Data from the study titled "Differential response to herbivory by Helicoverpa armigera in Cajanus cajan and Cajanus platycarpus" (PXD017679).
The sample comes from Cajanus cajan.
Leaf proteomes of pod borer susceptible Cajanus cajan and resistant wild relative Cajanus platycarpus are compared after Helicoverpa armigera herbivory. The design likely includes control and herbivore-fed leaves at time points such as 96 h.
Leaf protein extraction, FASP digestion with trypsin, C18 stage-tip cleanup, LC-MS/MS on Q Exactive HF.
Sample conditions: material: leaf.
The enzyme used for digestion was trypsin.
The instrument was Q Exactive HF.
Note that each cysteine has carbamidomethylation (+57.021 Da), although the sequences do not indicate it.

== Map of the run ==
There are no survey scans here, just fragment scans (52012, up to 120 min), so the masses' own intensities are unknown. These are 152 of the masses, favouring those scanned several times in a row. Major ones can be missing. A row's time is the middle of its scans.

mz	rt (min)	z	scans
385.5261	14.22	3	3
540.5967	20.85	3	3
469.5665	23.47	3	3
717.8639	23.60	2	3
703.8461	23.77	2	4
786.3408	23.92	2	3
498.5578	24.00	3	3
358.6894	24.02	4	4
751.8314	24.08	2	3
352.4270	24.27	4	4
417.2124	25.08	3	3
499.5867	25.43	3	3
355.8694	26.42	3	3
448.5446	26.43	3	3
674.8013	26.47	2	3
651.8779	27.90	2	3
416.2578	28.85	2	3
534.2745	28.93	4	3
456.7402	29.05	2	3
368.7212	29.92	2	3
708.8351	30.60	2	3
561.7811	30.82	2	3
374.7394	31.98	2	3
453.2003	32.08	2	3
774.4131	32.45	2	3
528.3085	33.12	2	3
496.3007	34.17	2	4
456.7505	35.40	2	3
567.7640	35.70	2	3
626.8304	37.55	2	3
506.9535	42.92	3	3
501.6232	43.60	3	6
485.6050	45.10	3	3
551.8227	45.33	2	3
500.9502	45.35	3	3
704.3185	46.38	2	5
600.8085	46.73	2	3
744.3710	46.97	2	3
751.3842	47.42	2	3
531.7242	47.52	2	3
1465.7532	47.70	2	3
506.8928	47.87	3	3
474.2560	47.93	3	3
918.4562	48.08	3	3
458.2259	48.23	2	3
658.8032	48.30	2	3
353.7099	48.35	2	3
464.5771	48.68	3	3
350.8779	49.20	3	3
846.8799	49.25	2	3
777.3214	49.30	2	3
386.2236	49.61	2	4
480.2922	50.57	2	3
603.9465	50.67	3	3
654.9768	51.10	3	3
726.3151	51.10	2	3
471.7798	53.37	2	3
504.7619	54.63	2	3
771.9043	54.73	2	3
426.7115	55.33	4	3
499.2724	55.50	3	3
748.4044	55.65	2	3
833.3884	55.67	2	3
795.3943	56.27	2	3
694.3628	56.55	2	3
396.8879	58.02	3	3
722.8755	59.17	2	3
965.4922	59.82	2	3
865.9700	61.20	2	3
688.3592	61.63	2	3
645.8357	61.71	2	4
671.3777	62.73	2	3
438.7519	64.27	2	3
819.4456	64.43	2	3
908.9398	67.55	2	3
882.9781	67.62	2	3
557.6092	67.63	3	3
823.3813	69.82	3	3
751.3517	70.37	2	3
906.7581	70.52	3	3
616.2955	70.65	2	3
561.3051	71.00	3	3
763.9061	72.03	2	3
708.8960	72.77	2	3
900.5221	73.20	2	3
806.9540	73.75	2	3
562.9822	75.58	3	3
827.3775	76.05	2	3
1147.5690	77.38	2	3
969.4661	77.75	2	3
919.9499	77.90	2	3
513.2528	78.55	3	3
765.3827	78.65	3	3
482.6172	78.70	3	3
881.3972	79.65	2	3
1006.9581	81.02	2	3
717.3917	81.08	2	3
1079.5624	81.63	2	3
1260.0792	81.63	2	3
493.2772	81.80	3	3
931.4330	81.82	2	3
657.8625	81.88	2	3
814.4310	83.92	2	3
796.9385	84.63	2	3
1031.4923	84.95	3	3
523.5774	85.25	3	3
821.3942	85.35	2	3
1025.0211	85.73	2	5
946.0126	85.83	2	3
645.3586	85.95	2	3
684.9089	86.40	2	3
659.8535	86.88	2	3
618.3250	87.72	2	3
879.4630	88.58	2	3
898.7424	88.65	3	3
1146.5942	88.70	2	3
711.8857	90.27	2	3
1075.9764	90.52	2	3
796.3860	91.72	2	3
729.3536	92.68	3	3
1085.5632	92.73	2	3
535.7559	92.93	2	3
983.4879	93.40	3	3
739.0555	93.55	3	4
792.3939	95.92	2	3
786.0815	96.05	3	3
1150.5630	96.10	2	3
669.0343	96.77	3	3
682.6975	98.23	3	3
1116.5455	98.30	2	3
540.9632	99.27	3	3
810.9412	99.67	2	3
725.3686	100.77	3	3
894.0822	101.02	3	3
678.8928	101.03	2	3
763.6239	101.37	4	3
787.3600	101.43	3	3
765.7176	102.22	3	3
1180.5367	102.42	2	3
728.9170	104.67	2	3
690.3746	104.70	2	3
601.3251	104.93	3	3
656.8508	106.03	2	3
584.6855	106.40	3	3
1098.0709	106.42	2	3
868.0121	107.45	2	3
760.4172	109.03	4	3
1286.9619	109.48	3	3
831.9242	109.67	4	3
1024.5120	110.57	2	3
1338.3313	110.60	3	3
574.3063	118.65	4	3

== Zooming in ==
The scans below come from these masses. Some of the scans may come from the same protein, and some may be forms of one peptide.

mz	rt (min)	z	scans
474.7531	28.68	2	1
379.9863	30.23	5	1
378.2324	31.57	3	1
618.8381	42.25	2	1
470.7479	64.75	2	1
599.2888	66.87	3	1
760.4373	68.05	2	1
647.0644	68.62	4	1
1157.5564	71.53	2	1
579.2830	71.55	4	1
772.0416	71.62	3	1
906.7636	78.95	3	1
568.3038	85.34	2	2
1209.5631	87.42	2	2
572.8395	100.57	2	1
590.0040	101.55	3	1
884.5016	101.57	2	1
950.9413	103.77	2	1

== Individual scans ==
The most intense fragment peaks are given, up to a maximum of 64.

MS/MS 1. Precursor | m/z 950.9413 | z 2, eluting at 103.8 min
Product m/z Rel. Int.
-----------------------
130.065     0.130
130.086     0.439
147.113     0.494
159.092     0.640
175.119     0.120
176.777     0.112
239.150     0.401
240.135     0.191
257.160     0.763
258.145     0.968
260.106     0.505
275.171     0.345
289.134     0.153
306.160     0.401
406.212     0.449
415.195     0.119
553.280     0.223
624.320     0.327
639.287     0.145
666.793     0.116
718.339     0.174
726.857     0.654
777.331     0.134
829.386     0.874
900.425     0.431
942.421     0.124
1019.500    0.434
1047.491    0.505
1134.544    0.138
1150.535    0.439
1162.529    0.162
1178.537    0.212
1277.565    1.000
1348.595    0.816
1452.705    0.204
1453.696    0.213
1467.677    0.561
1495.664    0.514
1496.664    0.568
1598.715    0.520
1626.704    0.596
Ranking:
* WFDPLRESMDAFMQK	0.99
Annotated peaks: y1 = 147.113; y2 = 275.171; y3 = 406.212; y4 = 553.280; y5 = 624.320; y12 = 1452.705; y12++ = 726.857; b9 = 1162.529; b10 = 1277.565; b10++ = 639.287; b11 = 1348.595; b12 = 1495.664; b13 = 1626.704; y1-NH3 = 130.086; y2-H2O = 257.160; y2-NH3 = 258.145; y12-NH3++ = 718.339; a2 = 306.160; a9 = 1134.544; a12 = 1467.677; a13 = 1598.715; prec-NH3++ = 942.421; internal MQ = 260.106; Imm-W = 159.092; y12 13C = 1453.696; b12 13C = 1496.664

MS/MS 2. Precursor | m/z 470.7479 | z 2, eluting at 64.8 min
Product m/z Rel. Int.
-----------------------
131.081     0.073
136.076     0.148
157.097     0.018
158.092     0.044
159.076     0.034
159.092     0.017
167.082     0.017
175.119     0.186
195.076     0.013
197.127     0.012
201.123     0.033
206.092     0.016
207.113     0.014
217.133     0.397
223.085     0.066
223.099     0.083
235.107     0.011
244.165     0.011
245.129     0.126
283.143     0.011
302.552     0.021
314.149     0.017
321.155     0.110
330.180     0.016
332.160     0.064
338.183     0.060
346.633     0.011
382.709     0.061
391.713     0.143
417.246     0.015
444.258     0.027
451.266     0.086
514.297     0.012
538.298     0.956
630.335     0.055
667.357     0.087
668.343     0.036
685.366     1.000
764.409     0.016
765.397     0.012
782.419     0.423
Ranking:
* ASPFSLYR	0.99
Annotated peaks: y1 = 175.119; y2 = 338.183; y3 = 451.266; y4 = 538.298; y5 = 685.366; y6 = 782.419; y6++ = 391.713; b2 = 159.076; y1-NH3 = 158.092; y2-NH3 = 321.155; y5-H2O = 667.357; y5-NH3 = 668.343; y6-H2O = 764.409; y6-NH3 = 765.397; y6-H2O++ = 382.709; a2 = 131.081; internal SL = 201.123; internal FS-CO = 207.113; internal PF-CO = 217.133; internal FS = 235.107; internal PF = 245.129; internal SPF-H2O = 314.149; internal SPF = 332.160; Imm-Y = 136.076

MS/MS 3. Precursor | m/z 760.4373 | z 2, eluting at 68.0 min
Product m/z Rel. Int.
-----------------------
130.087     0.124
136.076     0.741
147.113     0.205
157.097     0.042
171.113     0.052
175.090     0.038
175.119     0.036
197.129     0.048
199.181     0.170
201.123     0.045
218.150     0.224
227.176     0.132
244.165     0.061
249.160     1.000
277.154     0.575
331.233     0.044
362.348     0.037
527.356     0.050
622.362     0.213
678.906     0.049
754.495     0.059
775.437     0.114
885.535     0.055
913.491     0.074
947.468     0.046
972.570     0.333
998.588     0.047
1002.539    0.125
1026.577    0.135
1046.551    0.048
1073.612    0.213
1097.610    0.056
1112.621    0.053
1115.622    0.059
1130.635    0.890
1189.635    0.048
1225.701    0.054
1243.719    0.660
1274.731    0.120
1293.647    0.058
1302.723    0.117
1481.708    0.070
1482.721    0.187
Ranking:
* YLLGTSMARPVIAK	0.99
Annotated peaks: y1 = 147.113; y2 = 218.150; y3 = 331.233; y5 = 527.356; y7 = 754.495; y8 = 885.535; y9 = 972.570; y10 = 1073.612; y11 = 1130.635; y12 = 1243.719; y12++ = 622.362; y13++ = 678.906; b2 = 277.154; b11 = 1189.635; b12 = 1302.723; y1-NH3 = 130.087; y2-NH3 = 201.123; y11-H2O = 1112.621; y12-H2O = 1225.701; a2 = 249.160; a12 = 1274.731; internal LG = 171.113; internal PV = 197.129; internal LL-CO = 199.181; internal LL = 227.176; Imm-Y = 136.076

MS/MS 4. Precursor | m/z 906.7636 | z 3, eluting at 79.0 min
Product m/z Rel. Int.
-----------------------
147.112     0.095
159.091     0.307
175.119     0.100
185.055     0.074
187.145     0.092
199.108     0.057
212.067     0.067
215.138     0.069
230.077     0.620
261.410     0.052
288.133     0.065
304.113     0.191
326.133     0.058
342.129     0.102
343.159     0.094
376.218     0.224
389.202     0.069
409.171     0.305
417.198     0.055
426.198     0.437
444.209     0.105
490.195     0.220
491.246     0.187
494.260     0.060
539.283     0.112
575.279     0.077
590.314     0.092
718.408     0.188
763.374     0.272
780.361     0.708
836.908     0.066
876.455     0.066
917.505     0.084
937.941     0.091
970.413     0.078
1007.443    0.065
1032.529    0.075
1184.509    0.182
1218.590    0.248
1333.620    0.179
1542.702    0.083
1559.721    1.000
Ranking: no peptide assigned

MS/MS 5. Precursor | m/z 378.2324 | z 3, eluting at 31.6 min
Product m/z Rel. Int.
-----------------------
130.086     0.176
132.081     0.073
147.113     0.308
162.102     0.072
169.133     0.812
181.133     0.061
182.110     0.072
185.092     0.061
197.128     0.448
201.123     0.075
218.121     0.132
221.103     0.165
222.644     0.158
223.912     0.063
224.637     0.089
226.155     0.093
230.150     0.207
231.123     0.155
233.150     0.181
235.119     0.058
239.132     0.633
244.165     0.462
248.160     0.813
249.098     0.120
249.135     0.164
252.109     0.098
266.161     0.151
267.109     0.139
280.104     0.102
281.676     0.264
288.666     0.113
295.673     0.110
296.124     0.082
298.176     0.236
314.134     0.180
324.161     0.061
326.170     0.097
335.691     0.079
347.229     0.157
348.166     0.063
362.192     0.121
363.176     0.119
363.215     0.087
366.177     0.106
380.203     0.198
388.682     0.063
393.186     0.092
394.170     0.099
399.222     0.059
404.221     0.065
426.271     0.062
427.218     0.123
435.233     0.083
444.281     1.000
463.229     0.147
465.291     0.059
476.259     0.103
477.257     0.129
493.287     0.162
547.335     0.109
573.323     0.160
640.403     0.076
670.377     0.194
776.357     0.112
Ranking: no confident match

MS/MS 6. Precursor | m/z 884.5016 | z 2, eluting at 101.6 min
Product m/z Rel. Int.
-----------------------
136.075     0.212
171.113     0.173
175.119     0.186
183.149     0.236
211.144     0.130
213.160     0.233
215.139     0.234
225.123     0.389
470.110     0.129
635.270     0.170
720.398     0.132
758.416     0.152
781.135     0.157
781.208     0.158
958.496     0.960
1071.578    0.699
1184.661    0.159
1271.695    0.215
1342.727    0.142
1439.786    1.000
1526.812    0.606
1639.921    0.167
Ranking:
* KLSPASLLAELNEIGGR	0.99
Annotated peaks: y1 = 175.119; y7 = 758.416; y9 = 958.496; y10 = 1071.578; y11 = 1184.661; y12 = 1271.695; y13 = 1342.727; y14 = 1439.786; y14++ = 720.398; y15 = 1526.812; internal IG = 171.113

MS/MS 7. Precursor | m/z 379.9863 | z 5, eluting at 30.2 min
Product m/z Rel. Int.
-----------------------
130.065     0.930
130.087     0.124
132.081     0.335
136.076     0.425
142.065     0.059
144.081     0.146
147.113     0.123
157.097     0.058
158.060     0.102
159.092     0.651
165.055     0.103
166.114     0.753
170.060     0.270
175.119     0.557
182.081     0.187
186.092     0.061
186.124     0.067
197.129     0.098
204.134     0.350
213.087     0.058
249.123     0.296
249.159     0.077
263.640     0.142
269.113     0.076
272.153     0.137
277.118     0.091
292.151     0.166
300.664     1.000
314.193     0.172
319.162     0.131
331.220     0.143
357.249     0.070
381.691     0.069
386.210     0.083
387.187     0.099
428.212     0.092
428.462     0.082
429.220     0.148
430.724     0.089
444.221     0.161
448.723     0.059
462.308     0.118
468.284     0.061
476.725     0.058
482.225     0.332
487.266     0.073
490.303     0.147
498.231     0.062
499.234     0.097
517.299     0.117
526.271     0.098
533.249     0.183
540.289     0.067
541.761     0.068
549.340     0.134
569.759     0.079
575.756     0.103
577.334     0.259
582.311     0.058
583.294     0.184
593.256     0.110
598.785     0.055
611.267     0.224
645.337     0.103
Ranking: not identified

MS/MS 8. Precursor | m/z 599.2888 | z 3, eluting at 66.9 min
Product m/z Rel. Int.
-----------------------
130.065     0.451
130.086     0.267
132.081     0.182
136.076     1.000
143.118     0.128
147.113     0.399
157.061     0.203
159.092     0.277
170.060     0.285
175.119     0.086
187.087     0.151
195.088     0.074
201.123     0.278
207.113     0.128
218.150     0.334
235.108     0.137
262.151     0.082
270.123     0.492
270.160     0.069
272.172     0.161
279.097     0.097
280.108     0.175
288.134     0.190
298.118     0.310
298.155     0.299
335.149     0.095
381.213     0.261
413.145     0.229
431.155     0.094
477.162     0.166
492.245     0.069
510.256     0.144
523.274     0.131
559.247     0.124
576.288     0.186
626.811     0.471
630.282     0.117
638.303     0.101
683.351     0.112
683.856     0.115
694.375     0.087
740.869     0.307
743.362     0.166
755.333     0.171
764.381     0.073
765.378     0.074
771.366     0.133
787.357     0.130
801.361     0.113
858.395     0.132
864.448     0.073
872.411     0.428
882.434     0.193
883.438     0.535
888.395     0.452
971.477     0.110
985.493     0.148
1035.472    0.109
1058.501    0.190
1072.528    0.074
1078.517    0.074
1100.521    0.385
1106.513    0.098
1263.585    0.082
Ranking:
* EWDITGREDAIEYAK	0.99
Annotated peaks: y1 = 147.113; y2 = 218.150; y3 = 381.213; y4 = 510.256; y6 = 694.375; y10++ = 576.288; y11++ = 626.811; y12++ = 683.351; y13++ = 740.869; b3 = 431.155; y1-NH3 = 130.086; y2-NH3 = 201.123; y4-H2O = 492.245; b2-H2O = 298.118; b3-H2O = 413.145; a2 = 288.134; Imm-Y = 136.076; Imm-W = 159.092; y12++ 13C = 683.856
Likely co-fragmented peptide: ESYDMLGISYDNHPR [z=3] - y1 = 175.119; y2 = 272.172; y4 = 523.274; y5 = 638.303; y6 = 801.361; y7 = 888.395; y9 = 1058.501

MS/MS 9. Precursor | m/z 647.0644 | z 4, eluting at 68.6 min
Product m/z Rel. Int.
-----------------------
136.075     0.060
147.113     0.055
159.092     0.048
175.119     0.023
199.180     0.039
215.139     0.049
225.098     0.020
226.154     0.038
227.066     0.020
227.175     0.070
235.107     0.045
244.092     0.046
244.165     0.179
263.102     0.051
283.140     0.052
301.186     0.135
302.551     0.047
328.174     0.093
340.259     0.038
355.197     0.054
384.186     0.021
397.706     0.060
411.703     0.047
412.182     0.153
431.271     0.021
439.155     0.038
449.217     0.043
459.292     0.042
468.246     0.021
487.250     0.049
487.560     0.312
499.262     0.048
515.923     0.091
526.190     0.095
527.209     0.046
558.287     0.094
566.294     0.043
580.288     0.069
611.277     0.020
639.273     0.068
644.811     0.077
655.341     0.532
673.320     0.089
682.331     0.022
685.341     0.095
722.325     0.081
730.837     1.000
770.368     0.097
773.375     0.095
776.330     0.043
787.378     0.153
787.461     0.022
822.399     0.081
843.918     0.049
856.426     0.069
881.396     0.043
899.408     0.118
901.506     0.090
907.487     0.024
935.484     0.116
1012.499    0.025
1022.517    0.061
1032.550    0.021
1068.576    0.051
Ranking:
* DRNLWHLSHEGDILEDPANEPK	0.99
Annotated peaks: y1 = 147.113; y2 = 244.165; y4 = 487.250; y5 = 558.287; y6 = 655.341; y6++ = 328.174; y7 = 770.368; y8 = 899.408; y9 = 1012.499; b4 = 499.262; b5 = 685.341; b6 = 822.399; b6++ = 411.703; b7 = 935.484; b7++ = 468.246; b8 = 1022.517; b9++ = 580.288; b10++ = 644.811; b11++ = 673.320; b11+++ = 449.217; b12++ = 730.837; b12+++ = 487.560; b13++ = 787.378; b14++ = 843.918; y2-H2O = 226.154; y3-H2O = 355.197; y8-H2O = 881.396; b12-NH3++ = 722.325; a7 = 907.487; internal IL-CO = 199.180; internal SH = 225.098; internal IL = 227.175; internal NE = 244.092; internal PAN = 283.140; internal PANE = 412.182; internal HEGD = 439.155; Imm-W = 159.092

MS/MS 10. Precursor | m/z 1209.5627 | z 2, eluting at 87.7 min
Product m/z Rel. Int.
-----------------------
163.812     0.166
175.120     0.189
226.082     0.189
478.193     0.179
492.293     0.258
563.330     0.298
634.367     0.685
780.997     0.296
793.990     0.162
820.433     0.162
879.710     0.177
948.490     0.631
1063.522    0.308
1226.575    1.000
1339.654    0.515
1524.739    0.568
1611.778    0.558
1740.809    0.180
Ranking:
* QDISSFESGQIYDQADAAGFIR	0.99
Annotated peaks: y1 = 175.120; y4 = 492.293; y5 = 563.330; y6 = 634.367; y8 = 820.433; y9 = 948.490; y10 = 1063.522; y11 = 1226.575; y12 = 1339.654; y14 = 1524.739; y15 = 1611.778; y16 = 1740.809; b2-H2O = 226.082; internal YDQA = 478.193

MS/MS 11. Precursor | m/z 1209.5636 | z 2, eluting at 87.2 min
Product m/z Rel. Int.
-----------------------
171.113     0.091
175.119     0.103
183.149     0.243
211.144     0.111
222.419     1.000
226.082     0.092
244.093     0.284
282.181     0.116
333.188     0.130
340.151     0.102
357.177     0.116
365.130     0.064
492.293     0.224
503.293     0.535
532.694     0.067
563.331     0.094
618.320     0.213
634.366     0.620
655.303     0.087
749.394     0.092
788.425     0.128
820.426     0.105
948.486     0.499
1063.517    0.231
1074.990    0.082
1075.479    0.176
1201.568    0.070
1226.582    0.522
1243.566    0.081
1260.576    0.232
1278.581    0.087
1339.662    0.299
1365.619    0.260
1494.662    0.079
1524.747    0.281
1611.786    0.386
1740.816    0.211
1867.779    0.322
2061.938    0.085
Same precursor as scan 10. Recurring here: scan 10's y8, y9, y10, y11, y12, y14, y15 and y16.
Ranking:
* QDISSFESGQIYDQADAAGFIR	0.99
Annotated peaks: y1 = 175.119; y4 = 492.293; y5 = 563.331; y6 = 634.366; y7 = 749.394; y8 = 820.426; y9 = 948.486; y10 = 1063.517; y11 = 1226.582; y12 = 1339.662; y14 = 1524.747; y15 = 1611.786; y16 = 1740.816; y19 = 2061.938; b2 = 244.093; b3 = 357.177; b2-H2O = 226.082; b3-NH3 = 340.151

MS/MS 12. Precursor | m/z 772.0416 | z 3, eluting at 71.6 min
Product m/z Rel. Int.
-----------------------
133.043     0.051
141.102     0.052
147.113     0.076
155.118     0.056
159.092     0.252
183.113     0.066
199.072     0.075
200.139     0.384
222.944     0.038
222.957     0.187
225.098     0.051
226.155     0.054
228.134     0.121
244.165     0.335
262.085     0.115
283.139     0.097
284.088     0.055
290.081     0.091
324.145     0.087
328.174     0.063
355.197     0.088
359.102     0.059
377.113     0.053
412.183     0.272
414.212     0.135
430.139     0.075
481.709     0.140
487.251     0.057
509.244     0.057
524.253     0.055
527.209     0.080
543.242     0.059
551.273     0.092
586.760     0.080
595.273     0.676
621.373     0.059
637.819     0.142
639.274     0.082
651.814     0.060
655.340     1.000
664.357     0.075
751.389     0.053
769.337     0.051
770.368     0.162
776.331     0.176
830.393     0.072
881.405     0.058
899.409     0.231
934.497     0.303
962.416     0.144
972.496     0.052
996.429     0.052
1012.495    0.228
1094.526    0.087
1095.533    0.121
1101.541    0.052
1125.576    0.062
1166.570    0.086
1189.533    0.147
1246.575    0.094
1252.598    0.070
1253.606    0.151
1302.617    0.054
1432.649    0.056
Relative to scan 9, this peptide measures about 271.13 Da lighter. The peaks in common include scan 9's y1, y2, y4, y6, y6++, y7, y8 and y9. Shifted by that mass: scan 9's b4 to 228.134 (b2 here), b5 to 414.212 (b3 here), b6 to 551.273 (b4 here), b7 to 664.357 (b5 here), b8 to 751.389 (b6 here).
Ranking:
* NLWHLSHEGDILEDPANEPK	0.99
Annotated peaks: y1 = 147.113; y2 = 244.165; y4 = 487.251; y6 = 655.340; y6++ = 328.174; y7 = 770.368; y8 = 899.409; y9 = 1012.495; y10 = 1125.576; b2 = 228.134; b3 = 414.212; b4 = 551.273; b5 = 664.357; b6 = 751.389; b8++ = 509.244; b10 = 1189.533; b10++ = 595.273; b11 = 1302.617; b11++ = 651.814; b14++ = 830.393; y2-H2O = 226.155; y3-H2O = 355.197; y8-H2O = 881.405; b10-NH3++ = 586.760; a2 = 200.139; internal SH = 225.098; internal PAN = 283.139; internal WH = 324.145; internal PANE = 412.183; Imm-W = 159.092
Likely co-fragmented peptide: CESACPTDFLSVR [z=2] - b2 = 290.081; b3 = 377.113; y5 = 621.373; y8 = 934.497; y9 = 1094.526; y11 = 1252.598

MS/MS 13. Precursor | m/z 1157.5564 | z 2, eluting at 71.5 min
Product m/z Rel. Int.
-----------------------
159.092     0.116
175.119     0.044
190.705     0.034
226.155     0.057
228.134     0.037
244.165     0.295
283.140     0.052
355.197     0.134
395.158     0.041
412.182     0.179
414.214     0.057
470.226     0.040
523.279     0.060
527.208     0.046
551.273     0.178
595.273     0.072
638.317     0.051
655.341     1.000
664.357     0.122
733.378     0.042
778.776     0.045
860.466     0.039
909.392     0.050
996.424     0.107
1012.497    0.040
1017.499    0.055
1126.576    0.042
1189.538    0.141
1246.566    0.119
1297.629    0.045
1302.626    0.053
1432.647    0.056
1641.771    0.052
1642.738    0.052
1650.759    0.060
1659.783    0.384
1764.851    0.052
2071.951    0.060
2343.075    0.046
Same neutral mass as scan 12, in a different charge state and at about the same time. The peaks in common include scan 12's b4, b5, b10, b10++, b11, y2, y6 and y9.
Ranking:
* NLWHLSHEGDILEDPANEPK	0.90
Annotated peaks: y2 = 244.165; y6 = 655.341; y9 = 1012.497; y12 = 1297.629; y15 = 1650.759; b2 = 228.134; b3 = 414.214; b4 = 551.273; b5 = 664.357; b8 = 1017.499; b10 = 1189.538; b10++ = 595.273; b11 = 1302.626; b14 = 1659.783; y2-H2O = 226.155; y3-H2O = 355.197; y4-NH3 = 470.226; y6-NH3 = 638.317; b6-H2O = 733.378; b14-H2O = 1641.771; b14-NH3 = 1642.738; a4 = 523.279; internal PAN = 283.140; internal PANE = 412.182; Imm-W = 159.092

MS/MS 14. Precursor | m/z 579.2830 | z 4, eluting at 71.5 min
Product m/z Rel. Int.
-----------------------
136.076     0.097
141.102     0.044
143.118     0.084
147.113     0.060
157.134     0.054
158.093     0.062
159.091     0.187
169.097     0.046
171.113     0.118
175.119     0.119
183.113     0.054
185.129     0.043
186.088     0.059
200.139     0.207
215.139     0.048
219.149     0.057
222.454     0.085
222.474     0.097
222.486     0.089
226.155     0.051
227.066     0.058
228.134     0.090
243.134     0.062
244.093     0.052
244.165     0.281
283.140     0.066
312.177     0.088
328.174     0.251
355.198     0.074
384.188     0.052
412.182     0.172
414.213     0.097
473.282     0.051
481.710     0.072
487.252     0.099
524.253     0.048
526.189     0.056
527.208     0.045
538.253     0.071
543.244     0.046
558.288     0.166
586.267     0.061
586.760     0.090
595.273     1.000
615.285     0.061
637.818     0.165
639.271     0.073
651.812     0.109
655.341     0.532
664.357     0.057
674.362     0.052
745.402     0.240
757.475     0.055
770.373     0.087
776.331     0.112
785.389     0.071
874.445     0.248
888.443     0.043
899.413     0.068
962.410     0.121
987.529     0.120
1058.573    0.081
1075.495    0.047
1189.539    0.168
The same neutral mass as scan 12, in a different charge state and at about the same time. The peaks in common include that scan's b11++, y1, y2, y4, y6, y6++, y7 and y8.
Ranking:
* NLWHLSHEGDILEDPANEPK	0.99
Annotated peaks: y1 = 147.113; y2 = 244.165; y4 = 487.252; y5 = 558.288; y6 = 655.341; y6++ = 328.174; y7 = 770.373; y8 = 899.413; b2 = 228.134; b3 = 414.213; b5 = 664.357; b7 = 888.443; b10 = 1189.539; b10++ = 595.273; b11++ = 651.812; y2-H2O = 226.155; y3-H2O = 355.198; b10-H2O++ = 586.267; b10-NH3++ = 586.760; b19-H2O++ = 1075.495; a2 = 200.139; internal PA-CO = 141.102; internal AN-CO = 158.093; internal PA = 169.097; internal AN = 186.088; internal LE-CO = 215.139; internal LE = 243.134; internal NE = 244.093; internal PAN = 283.140; internal PANE = 412.182; Imm-W = 159.091

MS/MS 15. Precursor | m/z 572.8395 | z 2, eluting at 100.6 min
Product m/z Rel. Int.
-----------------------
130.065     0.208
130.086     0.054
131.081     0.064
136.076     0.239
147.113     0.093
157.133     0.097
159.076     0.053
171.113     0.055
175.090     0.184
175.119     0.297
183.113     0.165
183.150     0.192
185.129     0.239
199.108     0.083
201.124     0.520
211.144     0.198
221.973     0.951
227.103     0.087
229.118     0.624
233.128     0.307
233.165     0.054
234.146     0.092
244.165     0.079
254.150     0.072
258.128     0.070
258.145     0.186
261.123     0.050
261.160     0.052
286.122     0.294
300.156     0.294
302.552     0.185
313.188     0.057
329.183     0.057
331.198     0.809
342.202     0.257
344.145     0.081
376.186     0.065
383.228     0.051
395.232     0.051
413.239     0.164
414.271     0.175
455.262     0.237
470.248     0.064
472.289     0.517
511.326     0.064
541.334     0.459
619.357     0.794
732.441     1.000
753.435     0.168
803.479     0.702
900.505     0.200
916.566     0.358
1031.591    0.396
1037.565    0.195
Ranking:
* IDLALFPSLR	0.99
Annotated peaks: y1 = 175.119; y4 = 472.289; y5 = 619.357; y6 = 732.441; y7 = 803.479; y8 = 916.566; y9 = 1031.591; b2 = 229.118; b3 = 342.202; b4 = 413.239; y4-NH3 = 455.262; b4-H2O = 395.232; a2 = 201.124; internal LA-CO = 157.133; internal LA = 185.129; internal LF-CO = 233.165; internal LF = 261.160; internal DLA = 300.156
Likely co-fragmented peptide: SAVALPYPEPLIHFALVHGTR [z=4] - b2 = 159.076; b3 = 258.145; b4 = 329.183; y4 = 470.248; y7 = 753.435; y8 = 900.505; y9 = 1037.565

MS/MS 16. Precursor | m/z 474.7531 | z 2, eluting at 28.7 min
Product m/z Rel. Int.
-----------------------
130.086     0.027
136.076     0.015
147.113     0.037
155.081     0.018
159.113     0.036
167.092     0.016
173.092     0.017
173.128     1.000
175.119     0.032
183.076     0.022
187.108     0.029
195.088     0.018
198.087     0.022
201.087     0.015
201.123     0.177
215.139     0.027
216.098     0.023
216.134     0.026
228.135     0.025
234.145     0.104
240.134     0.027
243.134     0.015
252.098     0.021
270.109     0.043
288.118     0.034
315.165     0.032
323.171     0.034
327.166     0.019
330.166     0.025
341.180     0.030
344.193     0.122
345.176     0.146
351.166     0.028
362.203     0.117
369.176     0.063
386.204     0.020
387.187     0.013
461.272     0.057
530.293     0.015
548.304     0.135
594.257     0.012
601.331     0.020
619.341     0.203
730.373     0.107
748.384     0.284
Ranking:
* LSESIGQSK	0.70
Annotated peaks: y1 = 147.113; y2 = 234.145; y3 = 362.203; y6 = 619.341; y7 = 748.384; b2 = 201.123; b3 = 330.166; y1-NH3 = 130.086; y2-H2O = 216.134; y3-H2O = 344.193; y3-NH3 = 345.176; y6-H2O = 601.331; y7-H2O = 730.373; a2 = 173.128; internal QS-H2O = 198.087; internal QS = 216.098; internal SIGQ = 386.204; internal ESIG = 387.187

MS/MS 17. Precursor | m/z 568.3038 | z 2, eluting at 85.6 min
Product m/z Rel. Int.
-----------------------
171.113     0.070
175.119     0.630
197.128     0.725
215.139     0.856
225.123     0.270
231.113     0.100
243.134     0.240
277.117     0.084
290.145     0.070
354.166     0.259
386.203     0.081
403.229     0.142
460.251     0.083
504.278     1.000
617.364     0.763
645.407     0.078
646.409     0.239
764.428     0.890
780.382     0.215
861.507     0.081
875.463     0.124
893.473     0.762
Ranking:
* ELEFLTLDR	0.99
Annotated peaks: y1 = 175.119; y2 = 290.145; y3 = 403.229; y4 = 504.278; y5 = 617.364; y6 = 764.428; y7 = 893.473; b2 = 243.134; y3-NH3 = 386.203; y7-H2O = 875.463; b2-H2O = 225.123; b3-H2O = 354.166; a2 = 215.139; internal EF = 277.117

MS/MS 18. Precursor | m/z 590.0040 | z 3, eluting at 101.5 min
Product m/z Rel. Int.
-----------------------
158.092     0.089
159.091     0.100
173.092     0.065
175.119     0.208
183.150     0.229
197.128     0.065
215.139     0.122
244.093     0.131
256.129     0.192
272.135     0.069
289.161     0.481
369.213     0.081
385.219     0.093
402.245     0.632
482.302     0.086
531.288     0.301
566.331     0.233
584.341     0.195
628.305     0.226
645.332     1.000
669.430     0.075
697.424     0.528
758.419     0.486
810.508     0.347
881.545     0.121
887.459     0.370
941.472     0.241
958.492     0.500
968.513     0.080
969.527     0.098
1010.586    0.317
Same neutral mass as scan 6, in a different charge state and at about the same time. The peaks in common include scan 6's y1, y7 and y9.
Ranking:
* KLSPASLLAELNEIGGR	0.99
Annotated peaks: y1 = 175.119; y3 = 289.161; y4 = 402.245; y5 = 531.288; y6 = 645.332; y7 = 758.419; y8 = 887.459; y9 = 958.492; b6 = 584.341; b7 = 697.424; b8 = 810.508; b9 = 881.545; b10 = 1010.586; y1-NH3 = 158.092; y3-NH3 = 272.135; y4-NH3 = 385.219; y6-NH3 = 628.305; y9-NH3 = 941.472; b6-H2O = 566.331; a7 = 669.430; internal NE = 244.093; internal SPA = 256.129; internal LSPA = 369.213

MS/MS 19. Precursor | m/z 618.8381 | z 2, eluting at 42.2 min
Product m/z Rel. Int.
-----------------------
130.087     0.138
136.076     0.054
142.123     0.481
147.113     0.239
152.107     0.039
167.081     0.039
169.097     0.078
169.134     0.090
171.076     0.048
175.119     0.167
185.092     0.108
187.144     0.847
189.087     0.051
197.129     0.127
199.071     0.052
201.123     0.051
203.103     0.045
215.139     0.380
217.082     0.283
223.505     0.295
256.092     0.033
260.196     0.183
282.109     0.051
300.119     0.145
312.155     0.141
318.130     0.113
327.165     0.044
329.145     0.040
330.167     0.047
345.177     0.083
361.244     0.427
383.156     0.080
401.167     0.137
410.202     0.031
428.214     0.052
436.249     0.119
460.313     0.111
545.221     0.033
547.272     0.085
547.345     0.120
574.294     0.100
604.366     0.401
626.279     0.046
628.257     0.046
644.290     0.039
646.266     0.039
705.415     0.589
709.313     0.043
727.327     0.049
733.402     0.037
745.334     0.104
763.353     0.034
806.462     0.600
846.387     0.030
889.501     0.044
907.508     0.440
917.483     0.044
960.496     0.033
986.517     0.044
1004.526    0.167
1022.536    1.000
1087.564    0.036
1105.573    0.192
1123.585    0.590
Ranking:
* ITDTTTGSVTLK	0.99
Annotated peaks: y1 = 147.113; y2 = 260.196; y3 = 361.244; y4 = 460.313; y5 = 547.345; y6 = 604.366; y7 = 705.415; y8 = 806.462; y9 = 907.508; y10 = 1022.536; y11 = 1123.585; b2 = 215.139; b3 = 330.167; y1-NH3 = 130.087; y9-H2O = 889.501; y10-H2O = 1004.526; y11-H2O = 1105.573; b2-H2O = 197.129; b3-H2O = 312.155; a2 = 187.144; internal TT-H2O = 185.092; internal TD-CO = 189.087; internal TD-H2O = 199.071; internal VT = 201.123; internal TT = 203.103; internal TD = 217.082; internal TDT-H2O = 300.119; internal TDT = 318.130; internal TGSV = 345.177

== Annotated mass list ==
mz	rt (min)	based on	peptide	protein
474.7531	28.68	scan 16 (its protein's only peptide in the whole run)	LSESIGQSK (uncertain)	Uncharacterized protein slp1 (A0A151SCX6), if the peptide is right (rests on one peptide)
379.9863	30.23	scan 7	unassigned	-
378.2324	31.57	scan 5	unassigned	-
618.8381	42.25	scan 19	ITDTTTGSVTLK	argininosuccinate synthase (A0A151TE43)
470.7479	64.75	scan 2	ASPFSLYR	argininosuccinate synthase (A0A151TE43)
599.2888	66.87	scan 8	EWDITGREDAIEYAK	argininosuccinate synthase (A0A151TE43)
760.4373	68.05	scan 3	YLLGTSMARPVIAK	argininosuccinate synthase (A0A151TE43)
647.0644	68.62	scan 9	DRNLWHLSHEGDILEDPANEPK	argininosuccinate synthase (A0A151TE43)
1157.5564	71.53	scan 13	NLWHLSHEGDILEDPANEPK	argininosuccinate synthase (A0A151TE43)
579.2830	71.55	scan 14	NLWHLSHEGDILEDPANEPK	argininosuccinate synthase (A0A151TE43)
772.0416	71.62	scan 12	NLWHLSHEGDILEDPANEPK	argininosuccinate synthase (A0A151TE43)
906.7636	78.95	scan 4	unassigned	-
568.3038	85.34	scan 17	ELEFLTLDR	argininosuccinate synthase (A0A151TE43)
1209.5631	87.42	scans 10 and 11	QDISSFESGQIYDQADAAGFIR	argininosuccinate synthase (A0A151TE43)
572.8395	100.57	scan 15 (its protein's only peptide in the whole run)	IDLALFPSLR	Protein EDS1L (A0A151RWT3) (rests on one peptide)
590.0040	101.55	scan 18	KLSPASLLAELNEIGGR	argininosuccinate synthase (A0A151TE43)
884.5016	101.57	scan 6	KLSPASLLAELNEIGGR	argininosuccinate synthase (A0A151TE43)
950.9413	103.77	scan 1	WFDPLRESMDAFMQK	argininosuccinate synthase (A0A151TE43)

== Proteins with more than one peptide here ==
- Scans 1, 2, 3, 6, 8, 9, 10, 11, 12, 13, 14, 17, 18 and 19: 10 peptides of argininosuccinate synthase (KK1_011530, A0A151TE43). These scans cover residues 113-126, 185-199, 216-237, 273-289, 325-333, 355-381 and 393-422 of its 438 residues.